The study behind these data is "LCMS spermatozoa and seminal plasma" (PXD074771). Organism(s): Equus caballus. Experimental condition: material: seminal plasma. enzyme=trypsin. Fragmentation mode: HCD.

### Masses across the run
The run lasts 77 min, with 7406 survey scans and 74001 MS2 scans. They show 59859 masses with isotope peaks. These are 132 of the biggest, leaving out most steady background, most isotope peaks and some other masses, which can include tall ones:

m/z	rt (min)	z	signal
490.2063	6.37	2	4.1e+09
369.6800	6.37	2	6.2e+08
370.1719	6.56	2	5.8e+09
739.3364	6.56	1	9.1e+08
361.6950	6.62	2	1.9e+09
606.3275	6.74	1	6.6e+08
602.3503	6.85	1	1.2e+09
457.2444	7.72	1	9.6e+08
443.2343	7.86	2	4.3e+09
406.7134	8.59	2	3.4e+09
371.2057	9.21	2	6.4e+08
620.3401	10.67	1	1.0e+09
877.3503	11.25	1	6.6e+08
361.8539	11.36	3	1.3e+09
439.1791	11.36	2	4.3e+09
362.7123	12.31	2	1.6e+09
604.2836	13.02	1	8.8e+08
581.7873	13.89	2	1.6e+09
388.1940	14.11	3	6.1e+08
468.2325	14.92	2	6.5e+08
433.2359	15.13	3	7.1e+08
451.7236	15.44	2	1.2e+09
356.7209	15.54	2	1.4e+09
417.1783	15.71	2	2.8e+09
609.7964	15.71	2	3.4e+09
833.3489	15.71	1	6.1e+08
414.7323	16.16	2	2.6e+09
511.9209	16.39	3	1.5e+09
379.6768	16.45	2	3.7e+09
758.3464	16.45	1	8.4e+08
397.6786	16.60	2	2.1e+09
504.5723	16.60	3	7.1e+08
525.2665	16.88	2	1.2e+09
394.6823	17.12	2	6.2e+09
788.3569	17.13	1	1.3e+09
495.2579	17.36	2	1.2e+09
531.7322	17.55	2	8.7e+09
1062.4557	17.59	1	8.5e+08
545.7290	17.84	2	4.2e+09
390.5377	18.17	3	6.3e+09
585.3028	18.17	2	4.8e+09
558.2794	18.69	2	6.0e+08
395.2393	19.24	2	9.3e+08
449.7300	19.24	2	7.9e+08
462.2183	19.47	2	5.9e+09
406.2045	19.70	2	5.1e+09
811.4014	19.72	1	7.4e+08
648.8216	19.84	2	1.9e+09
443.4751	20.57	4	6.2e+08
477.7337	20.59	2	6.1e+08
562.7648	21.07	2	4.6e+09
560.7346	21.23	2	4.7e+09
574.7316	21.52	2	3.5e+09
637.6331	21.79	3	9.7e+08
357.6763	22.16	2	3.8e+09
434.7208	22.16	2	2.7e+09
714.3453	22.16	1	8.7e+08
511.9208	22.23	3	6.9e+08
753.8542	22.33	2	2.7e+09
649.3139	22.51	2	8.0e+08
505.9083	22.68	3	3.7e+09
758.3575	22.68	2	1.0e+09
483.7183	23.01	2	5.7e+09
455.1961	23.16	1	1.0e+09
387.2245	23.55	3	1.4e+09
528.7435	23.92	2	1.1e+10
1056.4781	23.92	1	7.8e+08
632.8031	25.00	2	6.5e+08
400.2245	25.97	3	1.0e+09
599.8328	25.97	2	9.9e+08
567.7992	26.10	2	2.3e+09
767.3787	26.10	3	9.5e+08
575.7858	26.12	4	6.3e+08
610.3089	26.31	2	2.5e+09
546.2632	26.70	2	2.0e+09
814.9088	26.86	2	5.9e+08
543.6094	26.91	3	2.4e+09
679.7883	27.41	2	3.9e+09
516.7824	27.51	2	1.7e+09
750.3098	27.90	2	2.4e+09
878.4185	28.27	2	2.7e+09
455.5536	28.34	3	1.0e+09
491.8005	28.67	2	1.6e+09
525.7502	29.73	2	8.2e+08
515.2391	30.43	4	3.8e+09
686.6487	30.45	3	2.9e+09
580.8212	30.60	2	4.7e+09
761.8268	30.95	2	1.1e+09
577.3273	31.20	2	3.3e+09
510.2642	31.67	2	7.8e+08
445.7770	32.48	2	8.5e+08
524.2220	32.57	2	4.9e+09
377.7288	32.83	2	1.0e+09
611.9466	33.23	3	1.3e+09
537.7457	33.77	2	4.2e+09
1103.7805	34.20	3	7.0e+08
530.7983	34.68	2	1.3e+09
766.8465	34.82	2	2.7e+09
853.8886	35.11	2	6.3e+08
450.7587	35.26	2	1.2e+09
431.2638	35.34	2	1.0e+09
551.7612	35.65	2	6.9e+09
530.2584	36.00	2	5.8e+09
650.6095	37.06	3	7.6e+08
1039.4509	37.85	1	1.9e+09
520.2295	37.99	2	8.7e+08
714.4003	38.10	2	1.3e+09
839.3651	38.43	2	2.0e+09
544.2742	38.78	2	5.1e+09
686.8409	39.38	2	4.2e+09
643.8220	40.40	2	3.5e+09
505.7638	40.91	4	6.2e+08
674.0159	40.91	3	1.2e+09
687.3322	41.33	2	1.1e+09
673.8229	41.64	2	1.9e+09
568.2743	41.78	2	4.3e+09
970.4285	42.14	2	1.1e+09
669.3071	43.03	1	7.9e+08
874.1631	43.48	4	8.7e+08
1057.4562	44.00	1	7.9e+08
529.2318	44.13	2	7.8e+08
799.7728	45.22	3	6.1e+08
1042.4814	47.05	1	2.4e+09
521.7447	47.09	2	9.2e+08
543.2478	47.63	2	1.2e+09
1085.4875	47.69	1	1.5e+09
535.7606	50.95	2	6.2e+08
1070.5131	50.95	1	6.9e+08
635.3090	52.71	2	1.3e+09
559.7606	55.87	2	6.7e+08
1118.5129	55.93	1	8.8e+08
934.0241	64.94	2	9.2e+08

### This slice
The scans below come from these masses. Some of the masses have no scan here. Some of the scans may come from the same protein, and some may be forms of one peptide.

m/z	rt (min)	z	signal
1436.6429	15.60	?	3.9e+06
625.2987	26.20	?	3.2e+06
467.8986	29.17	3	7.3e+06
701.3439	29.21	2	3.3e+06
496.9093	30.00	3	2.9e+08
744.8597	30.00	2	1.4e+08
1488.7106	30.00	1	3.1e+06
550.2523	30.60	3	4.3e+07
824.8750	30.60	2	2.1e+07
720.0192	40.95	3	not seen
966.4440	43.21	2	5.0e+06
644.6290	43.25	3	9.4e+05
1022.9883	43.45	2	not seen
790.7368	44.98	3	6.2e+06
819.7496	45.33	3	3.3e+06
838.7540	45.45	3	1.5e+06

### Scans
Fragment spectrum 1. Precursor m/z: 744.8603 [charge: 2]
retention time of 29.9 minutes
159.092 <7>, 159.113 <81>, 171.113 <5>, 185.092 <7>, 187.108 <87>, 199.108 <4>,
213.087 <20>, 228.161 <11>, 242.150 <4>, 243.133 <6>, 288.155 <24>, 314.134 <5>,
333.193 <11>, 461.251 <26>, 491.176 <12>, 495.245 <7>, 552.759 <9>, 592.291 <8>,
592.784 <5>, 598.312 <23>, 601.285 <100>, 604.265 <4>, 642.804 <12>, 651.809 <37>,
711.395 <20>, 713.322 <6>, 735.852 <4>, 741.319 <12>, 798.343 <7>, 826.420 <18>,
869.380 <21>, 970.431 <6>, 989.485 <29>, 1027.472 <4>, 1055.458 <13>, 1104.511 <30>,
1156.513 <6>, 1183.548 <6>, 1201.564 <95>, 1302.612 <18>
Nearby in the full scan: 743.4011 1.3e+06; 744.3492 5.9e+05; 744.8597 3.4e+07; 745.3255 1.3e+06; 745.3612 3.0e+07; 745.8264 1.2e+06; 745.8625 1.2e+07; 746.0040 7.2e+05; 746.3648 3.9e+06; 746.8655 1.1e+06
Assigned peaks: {"y2 +WK": 333.193, "y4 +GA": 461.251, "y5 +H": 598.312, "y6 +L": 711.395, "y7 +D": 826.420, "y8 +Y": 989.485, "y8^2+": 495.245, "y9 +D": 1104.511, "y9^2+": 552.759, "y10 +P": 1201.564, "y10^2+": 601.285, "y11 +T": 1302.612, "y11^2+": 651.809, "b2 +SV": 187.108, "b3 +T": 288.155, "y10-18": 1183.548, "y11-18^2+": 642.804, "a2": 159.113, "precursor-18^2+": 735.852, "int(TP-28)": 171.113, "int(PD-28)": 185.092, "int(TP)": 199.108, "int(PD)": 213.087, "int(TPD)": 314.134, "int(PDYD)": 491.176, "int(PDYDL)": 604.265, "int(PDYDLH)": 741.319, "Imm-W": 159.092}
ID: SVTPDYDLHGAWK, 99%

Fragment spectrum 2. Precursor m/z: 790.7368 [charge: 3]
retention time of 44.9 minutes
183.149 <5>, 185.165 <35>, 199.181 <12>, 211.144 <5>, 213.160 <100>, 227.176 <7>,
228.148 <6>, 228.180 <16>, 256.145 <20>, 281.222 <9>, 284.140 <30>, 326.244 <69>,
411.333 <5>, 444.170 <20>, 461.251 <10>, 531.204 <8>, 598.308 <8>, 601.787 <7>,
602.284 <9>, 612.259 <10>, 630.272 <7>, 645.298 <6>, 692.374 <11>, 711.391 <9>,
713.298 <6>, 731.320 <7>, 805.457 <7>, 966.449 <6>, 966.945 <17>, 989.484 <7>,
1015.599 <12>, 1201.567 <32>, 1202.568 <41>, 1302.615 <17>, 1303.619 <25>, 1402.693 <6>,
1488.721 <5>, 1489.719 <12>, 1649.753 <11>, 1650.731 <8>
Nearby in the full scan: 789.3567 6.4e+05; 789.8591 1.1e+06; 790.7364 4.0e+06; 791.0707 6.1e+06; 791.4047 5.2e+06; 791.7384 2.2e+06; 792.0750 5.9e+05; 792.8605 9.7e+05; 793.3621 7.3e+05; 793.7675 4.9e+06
Against scan 1, this peptide measures about 881.48 Da heavier. Shared peaks include that scan's y4, y5, y6, y8, y10 and y11.
Assigned peaks: {"y4": 461.251, "y5 +H": 598.308, "y6 +L": 711.391, "y8 +YD": 989.484, "y10 +PD": 1201.567, "y11 +T": 1302.615, "y13 +SV": 1488.721, "y16^2+ +PWC[+57.0215]": 966.449, "b2 +VL": 213.160, "b3 +L": 326.244, "a2": 185.165, "int(IP-28)": 183.149, "int(LL-28)": 199.181, "int(IP)": 211.144, "int(LL)": 227.176, "int(PW-28)": 256.145, "int(PW)": 284.140, "int(PWC[+57.0215])": 444.170, "int(PWC[+57.0215]S)": 531.204, "int(PWC[+57.0215]SV)": 630.272, "int(PWC[+57.0215]SVT)": 731.320, "y10 13C": 1202.568, "y11 13C": 1303.619}
ID: VLLIPWC[+57.0215]SVTPDYDLHGAWK, 99%

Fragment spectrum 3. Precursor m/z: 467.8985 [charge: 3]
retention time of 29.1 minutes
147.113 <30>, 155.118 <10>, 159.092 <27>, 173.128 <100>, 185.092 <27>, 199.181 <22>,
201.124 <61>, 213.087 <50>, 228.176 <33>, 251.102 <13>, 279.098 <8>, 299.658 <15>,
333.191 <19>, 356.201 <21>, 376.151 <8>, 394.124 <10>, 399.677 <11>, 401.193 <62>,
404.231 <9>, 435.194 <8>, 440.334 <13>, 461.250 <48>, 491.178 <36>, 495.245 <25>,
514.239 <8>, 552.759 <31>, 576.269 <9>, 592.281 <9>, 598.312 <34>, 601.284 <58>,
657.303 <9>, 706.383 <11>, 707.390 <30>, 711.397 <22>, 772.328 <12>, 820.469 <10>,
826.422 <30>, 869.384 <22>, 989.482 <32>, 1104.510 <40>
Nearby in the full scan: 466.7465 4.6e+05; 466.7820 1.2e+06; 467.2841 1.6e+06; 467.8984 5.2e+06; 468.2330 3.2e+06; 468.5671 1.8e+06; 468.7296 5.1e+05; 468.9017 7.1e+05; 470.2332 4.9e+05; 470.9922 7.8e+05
Compared with scan 1, the neutral mass is about 87.03 Da lighter. Recurring here: that scan's y5, y6, y7, y8, y8^2+, y9, y9^2+ and y10^2+. Moved by the same mass: that scan's b3 to 201.124 (b2 here).
Assigned peaks: {"y1 +K": 147.113, "y2 +W": 333.191, "y3 +A": 404.231, "y4 +G": 461.250, "y5 +H": 598.312, "y5^2+": 299.658, "y6 +L": 711.397, "y6^2+": 356.201, "y7 +D": 826.422, "y8 +Y": 989.482, "y8^2+": 495.245, "y9 +D": 1104.510, "y9^2+": 552.759, "y10^2+ +P": 601.284, "y10^3+": 401.193, "b2 +VT": 201.124, "b5 +PDY": 576.269, "y10-18^2+": 592.281, "a2": 173.128, "int(PD-28)": 185.092, "int(PD)": 213.087, "int(DY-28)": 251.102, "int(DY)": 279.098, "int(PDY)": 376.151, "int(DYD)": 394.124, "int(PDYD)": 491.178, "Imm-W": 159.092}
ID: VTPDYDLHGAWK, 99%

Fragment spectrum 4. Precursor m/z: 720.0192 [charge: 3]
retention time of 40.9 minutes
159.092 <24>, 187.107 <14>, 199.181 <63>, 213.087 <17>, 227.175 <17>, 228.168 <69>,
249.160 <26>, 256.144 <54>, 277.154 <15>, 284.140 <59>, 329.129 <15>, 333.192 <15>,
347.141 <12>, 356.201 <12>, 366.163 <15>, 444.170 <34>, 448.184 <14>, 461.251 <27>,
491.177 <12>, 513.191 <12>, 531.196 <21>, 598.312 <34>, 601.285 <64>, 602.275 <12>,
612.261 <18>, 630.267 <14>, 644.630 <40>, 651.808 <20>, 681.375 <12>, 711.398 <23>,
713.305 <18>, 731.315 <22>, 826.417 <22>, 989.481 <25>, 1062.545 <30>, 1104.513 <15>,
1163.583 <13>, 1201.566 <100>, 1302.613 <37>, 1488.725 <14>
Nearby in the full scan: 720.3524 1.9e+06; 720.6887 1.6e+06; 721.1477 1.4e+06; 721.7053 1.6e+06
Compared with scan 2, the neutral mass is about 212.15 Da lighter. The peaks in common include scan 2's y4, y5, y6, y8, y10, y11 and y13.
Assigned peaks: {"y2 +WK": 333.192, "y4 +GA": 461.251, "y5 +H": 598.312, "y6 +L": 711.398, "y6^2+": 356.201, "y7 +D": 826.417, "y8 +Y": 989.481, "y9 +D": 1104.513, "y10 +P": 1201.566, "y10^2+": 601.285, "y11 +T": 1302.613, "y11^2+": 651.808, "y13 +SV": 1488.725, "y16^3+ +PWC[+57.0215]": 644.630, "b2 +LI": 227.175, "a2": 199.181, "int(SV)": 187.107, "int(PD)": 213.087, "int(PW-28)": 256.144, "int(PW)": 284.140, "int(C[+57.0215]SV-18)": 329.129, "int(C[+57.0215]SV)": 347.141, "int(PWC[+57.0215])": 444.170, "int(C[+57.0215]SVT)": 448.184, "int(PDYD)": 491.177, "int(PWC[+57.0215]SV)": 630.267, "int(PWC[+57.0215]SVT)": 731.315, "Imm-W": 159.092}
ID: LIPWC[+57.0215]SVTPDYDLHGAWK, 99%

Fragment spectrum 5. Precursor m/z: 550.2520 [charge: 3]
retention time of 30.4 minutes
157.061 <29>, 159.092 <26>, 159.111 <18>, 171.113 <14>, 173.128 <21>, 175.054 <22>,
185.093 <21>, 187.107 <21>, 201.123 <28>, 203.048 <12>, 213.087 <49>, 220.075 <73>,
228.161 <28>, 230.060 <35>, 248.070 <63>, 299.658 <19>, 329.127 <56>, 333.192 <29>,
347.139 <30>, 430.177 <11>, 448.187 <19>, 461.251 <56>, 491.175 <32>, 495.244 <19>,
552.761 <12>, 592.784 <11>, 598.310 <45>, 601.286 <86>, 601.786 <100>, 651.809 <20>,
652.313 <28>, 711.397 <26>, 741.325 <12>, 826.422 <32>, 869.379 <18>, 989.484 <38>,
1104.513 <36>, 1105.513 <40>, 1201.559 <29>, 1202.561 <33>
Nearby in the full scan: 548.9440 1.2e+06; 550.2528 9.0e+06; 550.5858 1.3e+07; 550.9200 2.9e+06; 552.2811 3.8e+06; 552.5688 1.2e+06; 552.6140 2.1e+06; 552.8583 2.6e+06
Compared with scan 1, this peptide measures about 160.03 Da heavier. Shared peaks include scan 1's y7, y8, y8^2+, y9, y9^2+, y10, y10^2+ and y11^2+. Moved by the same mass: scan 1's b2 to 347.139 (b3 here), b3 to 448.187 (b4 here).
Assigned peaks: {"y2 +WK": 333.192, "y4 +GA": 461.251, "y5 +H": 598.310, "y5^2+": 299.658, "y6 +L": 711.397, "y7 +D": 826.422, "y8 +Y": 989.484, "y8^2+": 495.244, "y9 +D": 1104.513, "y9^2+": 552.761, "y10 +P": 1201.559, "y10^2+": 601.286, "y11^2+ +T": 651.809, "b2 +C[+57.0215]S": 248.070, "b3 +V": 347.139, "b4 +T": 448.187, "b2-18": 230.060, "b3-18": 329.127, "b4-18": 430.177, "a2": 220.075, "int(VT-28)": 173.128, "int(PD-28)": 185.093, "int(SV)": 187.107, "int(VT)": 201.123, "int(PD)": 213.087, "int(PDYD)": 491.175, "int(PDYDLH)": 741.325, "Imm-W": 159.092, "y10^2+ 13C": 601.786, "y11^2+ 13C": 652.313, "y9 13C": 1105.513, "y10 13C": 1202.561}
ID: C[+57.0215]SVTPDYDLHGAWK, 99%

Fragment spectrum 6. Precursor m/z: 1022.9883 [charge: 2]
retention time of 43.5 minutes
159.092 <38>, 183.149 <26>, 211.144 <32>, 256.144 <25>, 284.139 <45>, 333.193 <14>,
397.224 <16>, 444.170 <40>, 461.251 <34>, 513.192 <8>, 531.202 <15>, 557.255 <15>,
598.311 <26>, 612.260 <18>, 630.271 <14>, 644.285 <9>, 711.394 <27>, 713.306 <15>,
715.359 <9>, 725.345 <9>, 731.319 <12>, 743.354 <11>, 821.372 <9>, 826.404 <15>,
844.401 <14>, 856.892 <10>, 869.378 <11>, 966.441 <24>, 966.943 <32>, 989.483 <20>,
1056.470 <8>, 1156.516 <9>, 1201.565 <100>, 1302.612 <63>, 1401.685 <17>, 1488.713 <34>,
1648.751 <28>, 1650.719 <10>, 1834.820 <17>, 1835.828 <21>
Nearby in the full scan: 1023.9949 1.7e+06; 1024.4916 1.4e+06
Against scan 4, this peptide measures about 113.07 Da lighter. Shared peaks include scan 4's y2, y4, y5, y6, y8, y10, y11 and y13.
Assigned peaks: {"y2 +WK": 333.193, "y4 +GA": 461.251, "y5 +H": 598.311, "y6 +L": 711.394, "y8 +YD": 989.483, "y10 +PD": 1201.565, "y11 +T": 1302.612, "y12 +V": 1401.685, "y13 +S": 1488.713, "y14 +C[+57.0215]": 1648.751, "y15 +W": 1834.820, "y16^2+ +P": 966.441, "b2 +IP": 211.144, "b3 +W": 397.224, "b4 +C[+57.0215]": 557.255, "b5 +S": 644.285, "b6 +V": 743.354, "b7 +T": 844.401, "b14^2+": 821.372, "b15^2+ +A": 856.892, "b6-18": 725.345, "a2": 183.149, "a6": 715.359, "int(PW-28)": 256.144, "int(PW)": 284.139, "int(PWC[+57.0215])": 444.170, "int(PWC[+57.0215]S)": 531.202, "int(PWC[+57.0215]SV)": 630.271, "int(PWC[+57.0215]SVT)": 731.319, "Imm-W": 159.092, "y16^2+ 13C": 966.943, "y15 13C": 1835.828}
ID: IPWC[+57.0215]SVTPDYDLHGAWK, 99%

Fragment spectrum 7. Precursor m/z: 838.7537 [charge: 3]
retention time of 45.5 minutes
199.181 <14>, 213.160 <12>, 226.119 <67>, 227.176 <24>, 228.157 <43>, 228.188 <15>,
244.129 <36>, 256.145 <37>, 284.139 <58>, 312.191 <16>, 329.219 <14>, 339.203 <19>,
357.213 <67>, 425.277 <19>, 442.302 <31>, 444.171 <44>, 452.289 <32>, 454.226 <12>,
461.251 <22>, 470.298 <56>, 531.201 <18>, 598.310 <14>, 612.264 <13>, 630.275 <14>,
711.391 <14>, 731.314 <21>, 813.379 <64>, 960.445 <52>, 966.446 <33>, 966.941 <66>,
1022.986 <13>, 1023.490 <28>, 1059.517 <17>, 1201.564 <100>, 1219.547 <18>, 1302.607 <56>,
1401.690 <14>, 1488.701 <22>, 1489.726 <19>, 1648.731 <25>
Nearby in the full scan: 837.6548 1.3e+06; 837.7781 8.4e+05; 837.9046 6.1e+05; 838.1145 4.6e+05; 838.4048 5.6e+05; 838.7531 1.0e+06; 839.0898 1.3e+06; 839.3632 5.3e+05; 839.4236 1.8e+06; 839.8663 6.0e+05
Relative to scan 2, this peptide measures about 144.05 Da heavier. Recurring here: that scan's y4, y5, y6, y10, y11, y13 and y16^2+. Shifted by that mass: that scan's b2 to 357.213 (b4 here), b3 to 470.298 (b5 here).
Assigned peaks: {"y4": 461.251, "y5 +H": 598.310, "y6 +L": 711.391, "y10": 1201.564, "y11 +T": 1302.607, "y12 +V": 1401.690, "y13 +S": 1488.701, "y14 +C[+57.0215]": 1648.731, "y16^2+ +PW": 966.446, "y17^2+ +I": 1022.986, "b3 +GSV": 244.129, "b4 +L": 357.213, "b5 +L": 470.298, "b3-18": 226.119, "b4-18": 339.203, "b5-18": 452.289, "a4": 329.219, "a5": 442.302, "int(LL-28)": 199.181, "int(VL)": 213.160, "int(LL)": 227.176, "int(PW-28)": 256.145, "int(PW)": 284.139, "int(PWC[+57.0215])": 444.171, "int(PWC[+57.0215]S)": 531.201, "int(PWC[+57.0215]SV)": 630.275, "int(PWC[+57.0215]SVT)": 731.314, "y16^2+ 13C": 966.941, "y17^2+ 13C": 1023.490}
ID: GSVLLIPWC[+57.0215]SVTPDYDLHGAWK, 99%

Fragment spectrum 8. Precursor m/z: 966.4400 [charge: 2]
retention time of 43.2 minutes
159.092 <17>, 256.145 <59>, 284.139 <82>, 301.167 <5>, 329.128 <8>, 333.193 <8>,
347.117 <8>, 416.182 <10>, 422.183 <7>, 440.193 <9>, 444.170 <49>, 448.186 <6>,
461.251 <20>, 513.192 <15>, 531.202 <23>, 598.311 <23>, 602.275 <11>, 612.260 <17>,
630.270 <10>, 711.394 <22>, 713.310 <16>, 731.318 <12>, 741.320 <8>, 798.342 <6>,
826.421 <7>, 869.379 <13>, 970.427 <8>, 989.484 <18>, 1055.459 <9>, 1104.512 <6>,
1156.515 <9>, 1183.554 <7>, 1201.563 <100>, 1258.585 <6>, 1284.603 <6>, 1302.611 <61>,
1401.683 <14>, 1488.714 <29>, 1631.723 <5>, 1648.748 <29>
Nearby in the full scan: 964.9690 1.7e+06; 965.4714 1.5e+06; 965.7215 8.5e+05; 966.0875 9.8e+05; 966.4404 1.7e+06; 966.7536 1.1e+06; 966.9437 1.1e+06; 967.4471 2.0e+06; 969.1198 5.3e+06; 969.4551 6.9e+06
Compared with scan 6, this peptide measures about 113.10 Da lighter. The peaks in common include scan 6's y5, y6, y8, y10, y11, y12, y13 and y14. Shifted by that mass: that scan's b5 to 531.202 (b4 here), b6 to 630.270 (b5 here), b7 to 731.318 (b6 here).
Assigned peaks: {"y2 +WK": 333.193, "y4 +GA": 461.251, "y5 +H": 598.311, "y6 +L": 711.394, "y7 +D": 826.421, "y8 +Y": 989.484, "y9 +D": 1104.512, "y10 +P": 1201.563, "y11 +T": 1302.611, "y12 +V": 1401.683, "y13 +S": 1488.714, "y14 +C[+57.0215]": 1648.748, "b2 +PW": 284.139, "b3 +C[+57.0215]": 444.170, "b4 +S": 531.202, "b5 +V": 630.270, "b6 +T": 731.318, "y10-18": 1183.554, "y11-18": 1284.603, "y14-17": 1631.723, "b4-18": 513.192, "b5-18": 612.260, "b6-18": 713.310, "a2": 256.145, "a5": 602.275, "int(WC[+57.0215])": 347.117, "int(C[+57.0215]SVT)": 448.186, "int(PDYDLH)": 741.320, "Imm-W": 159.092}
ID: PWC[+57.0215]SVTPDYDLHGAWK, 99%

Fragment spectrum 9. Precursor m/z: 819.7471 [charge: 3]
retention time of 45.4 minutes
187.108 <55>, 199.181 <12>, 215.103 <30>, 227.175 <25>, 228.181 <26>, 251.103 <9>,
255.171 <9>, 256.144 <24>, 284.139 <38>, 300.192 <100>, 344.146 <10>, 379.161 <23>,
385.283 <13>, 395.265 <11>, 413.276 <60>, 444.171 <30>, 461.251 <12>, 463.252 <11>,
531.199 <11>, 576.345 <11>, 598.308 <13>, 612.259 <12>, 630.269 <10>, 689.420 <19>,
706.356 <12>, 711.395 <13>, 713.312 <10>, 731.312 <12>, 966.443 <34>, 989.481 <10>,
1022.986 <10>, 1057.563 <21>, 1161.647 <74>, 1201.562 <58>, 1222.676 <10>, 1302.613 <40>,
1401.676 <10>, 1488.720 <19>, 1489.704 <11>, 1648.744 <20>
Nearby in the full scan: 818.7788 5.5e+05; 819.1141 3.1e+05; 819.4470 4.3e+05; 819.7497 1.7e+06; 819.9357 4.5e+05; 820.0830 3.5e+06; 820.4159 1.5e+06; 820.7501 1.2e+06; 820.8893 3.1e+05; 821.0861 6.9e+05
Compared with scan 7, this peptide measures about 57.02 Da lighter. Recurring here: scan 7's y6, y10, y11, y12, y13, y14, y16^2+ and y17^2+. Moved by the same mass: scan 7's b3 to 187.108 (b2 here), b4 to 300.192 (b3 here), b5 to 413.276 (b4 here).
Assigned peaks: {"y4": 461.251, "y5 +H": 598.308, "y6 +L": 711.395, "y8 +YD": 989.481, "y10 +PD": 1201.562, "y11 +T": 1302.613, "y12 +V": 1401.676, "y13 +S": 1488.720, "y14 +C[+57.0215]": 1648.744, "y16^2+ +PW": 966.443, "y17^2+ +I": 1022.986, "b2 +SV": 187.108, "b3 +L": 300.192, "b4 +L": 413.276, "b4-18": 395.265, "a4": 385.283, "int(LL-28)": 199.181, "int(LL)": 227.175, "int(PW-28)": 256.144, "int(PW)": 284.139, "int(PWC[+57.0215])": 444.171, "int(PWC[+57.0215]S)": 531.199, "int(PWC[+57.0215]SV)": 630.269}
ID: SVLLIPWC[+57.0215]SVTPDYDLHGAWK, 99%

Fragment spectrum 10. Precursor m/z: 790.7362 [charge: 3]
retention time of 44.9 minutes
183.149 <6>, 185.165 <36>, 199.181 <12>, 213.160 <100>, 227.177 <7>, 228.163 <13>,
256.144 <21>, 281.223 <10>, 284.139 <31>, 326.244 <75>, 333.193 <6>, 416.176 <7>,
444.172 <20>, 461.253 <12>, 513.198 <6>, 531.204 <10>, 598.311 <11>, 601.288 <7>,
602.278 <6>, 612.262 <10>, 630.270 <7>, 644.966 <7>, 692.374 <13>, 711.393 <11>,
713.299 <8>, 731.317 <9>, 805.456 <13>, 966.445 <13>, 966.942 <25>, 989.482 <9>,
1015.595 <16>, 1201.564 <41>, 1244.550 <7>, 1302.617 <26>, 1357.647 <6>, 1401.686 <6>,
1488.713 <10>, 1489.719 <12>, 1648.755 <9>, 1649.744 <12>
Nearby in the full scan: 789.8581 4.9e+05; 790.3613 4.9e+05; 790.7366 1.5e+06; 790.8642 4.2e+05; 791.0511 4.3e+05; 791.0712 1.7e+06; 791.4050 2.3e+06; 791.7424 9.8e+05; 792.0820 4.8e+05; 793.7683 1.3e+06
Same precursor as scan 2 and at about the same time. Shared peaks include that scan's y4, y5, y6, y8, y10, y11, y13 and y16^2+.
Assigned peaks: {"y2 +WK": 333.193, "y4 +GA": 461.253, "y5 +H": 598.311, "y6 +L": 711.393, "y8 +YD": 989.482, "y10 +PD": 1201.564, "y10^2+": 601.288, "y11 +T": 1302.617, "y12 +V": 1401.686, "y13 +S": 1488.713, "y14 +C[+57.0215]": 1648.755, "y16^2+ +PW": 966.445, "b2 +VL": 213.160, "b3 +L": 326.244, "a2": 185.165, "int(LL-28)": 199.181, "int(LL)": 227.177, "int(PW-28)": 256.144, "int(PW)": 284.139, "int(PWC[+57.0215])": 444.172, "int(PWC[+57.0215]S)": 531.204, "int(PWC[+57.0215]SV)": 630.270, "int(PWC[+57.0215]SVT)": 731.317, "y16^2+ 13C": 966.942, "y13 13C": 1489.719, "y14 13C": 1649.744}
ID: VLLIPWC[+57.0215]SVTPDYDLHGAWK, 99%

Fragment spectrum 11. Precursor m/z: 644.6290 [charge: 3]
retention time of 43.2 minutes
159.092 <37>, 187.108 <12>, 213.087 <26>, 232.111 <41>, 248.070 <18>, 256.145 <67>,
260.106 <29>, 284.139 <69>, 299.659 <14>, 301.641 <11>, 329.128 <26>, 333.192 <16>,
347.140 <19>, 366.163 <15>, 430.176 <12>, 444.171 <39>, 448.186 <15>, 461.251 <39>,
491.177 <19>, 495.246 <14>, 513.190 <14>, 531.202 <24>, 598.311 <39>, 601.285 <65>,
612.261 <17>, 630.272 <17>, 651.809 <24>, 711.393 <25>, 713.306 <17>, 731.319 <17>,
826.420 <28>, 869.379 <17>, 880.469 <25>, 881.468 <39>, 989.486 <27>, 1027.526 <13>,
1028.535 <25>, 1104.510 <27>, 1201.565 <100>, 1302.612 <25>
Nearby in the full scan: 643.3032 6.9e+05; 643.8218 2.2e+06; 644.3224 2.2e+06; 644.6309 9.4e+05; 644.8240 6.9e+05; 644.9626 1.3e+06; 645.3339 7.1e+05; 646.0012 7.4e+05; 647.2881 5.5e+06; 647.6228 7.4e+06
Same neutral mass as scan 8, in a different charge state and at about the same time. Recurring here: that scan's y4, y5, y6, y7, y8, y9, y10 and y11.
Assigned peaks: {"y2 +WK": 333.192, "y4 +GA": 461.251, "y5 +H": 598.311, "y5^2+": 299.659, "y6 +L": 711.393, "y7 +D": 826.420, "y8 +Y": 989.486, "y8^2+": 495.246, "y9 +D": 1104.510, "y10 +P": 1201.565, "y10^2+": 601.285, "y11 +T": 1302.612, "y11^2+": 651.809, "b2 +PW": 284.139, "b3 +C[+57.0215]": 444.171, "b4 +S": 531.202, "b5 +V": 630.272, "b6 +T": 731.319, "b4-18": 513.190, "b5-18": 612.261, "b6-18": 713.306, "a2": 256.145, "int(SV)": 187.108, "int(PD)": 213.087, "int(C[+57.0215]S)": 248.070, "int(C[+57.0215]SV-18)": 329.128, "int(C[+57.0215]SV)": 347.140, "int(C[+57.0215]SVT)": 448.186, "int(PDYD)": 491.177, "Imm-W": 159.092}
ID: PWC[+57.0215]SVTPDYDLHGAWK, 99%

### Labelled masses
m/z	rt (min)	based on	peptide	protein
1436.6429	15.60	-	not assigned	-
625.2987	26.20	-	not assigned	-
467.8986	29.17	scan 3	VTPDYDLHGAWK	Fibronectin type-II domain-containing protein (A0A3Q2HNU3)
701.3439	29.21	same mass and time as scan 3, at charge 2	VTPDYDLHGAWK	Fibronectin type-II domain-containing protein (A0A3Q2HNU3)
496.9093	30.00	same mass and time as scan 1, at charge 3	SVTPDYDLHGAWK	Fibronectin type-II domain-containing protein (A0A3Q2HNU3)
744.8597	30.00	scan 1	SVTPDYDLHGAWK	Fibronectin type-II domain-containing protein (A0A3Q2HNU3)
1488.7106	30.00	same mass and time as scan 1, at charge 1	SVTPDYDLHGAWK	Fibronectin type-II domain-containing protein (A0A3Q2HNU3)
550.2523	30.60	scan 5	C[+57.0215]SVTPDYDLHGAWK	Fibronectin type-II domain-containing protein (A0A3Q2HNU3)
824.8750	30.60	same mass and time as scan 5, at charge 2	C[+57.0215]SVTPDYDLHGAWK	Fibronectin type-II domain-containing protein (A0A3Q2HNU3)
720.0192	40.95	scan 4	LIPWC[+57.0215]SVTPDYDLHGAWK	Fibronectin type-II domain-containing protein (A0A3Q2HNU3)
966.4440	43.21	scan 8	PWC[+57.0215]SVTPDYDLHGAWK	Fibronectin type-II domain-containing protein (A0A3Q2HNU3)
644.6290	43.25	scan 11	PWC[+57.0215]SVTPDYDLHGAWK	Fibronectin type-II domain-containing protein (A0A3Q2HNU3)
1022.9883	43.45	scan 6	IPWC[+57.0215]SVTPDYDLHGAWK	Fibronectin type-II domain-containing protein (A0A3Q2HNU3)
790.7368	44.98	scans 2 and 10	VLLIPWC[+57.0215]SVTPDYDLHGAWK	Fibronectin type-II domain-containing protein (A0A3Q2HNU3)
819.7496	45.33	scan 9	SVLLIPWC[+57.0215]SVTPDYDLHGAWK	Fibronectin type-II domain-containing protein (A0A3Q2HNU3)
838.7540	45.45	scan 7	GSVLLIPWC[+57.0215]SVTPDYDLHGAWK	Fibronectin type-II domain-containing protein (A0A3Q2HNU3)

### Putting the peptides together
- Scans 1, 2, 3, 4, 5, 6, 7, 8, 9, 10 and 11: 9 peptides of Fibronectin type-II domain-containing protein (LOC100070087, A0A3Q2HNU3). These scans cover residues 107-128 of its 131 residues.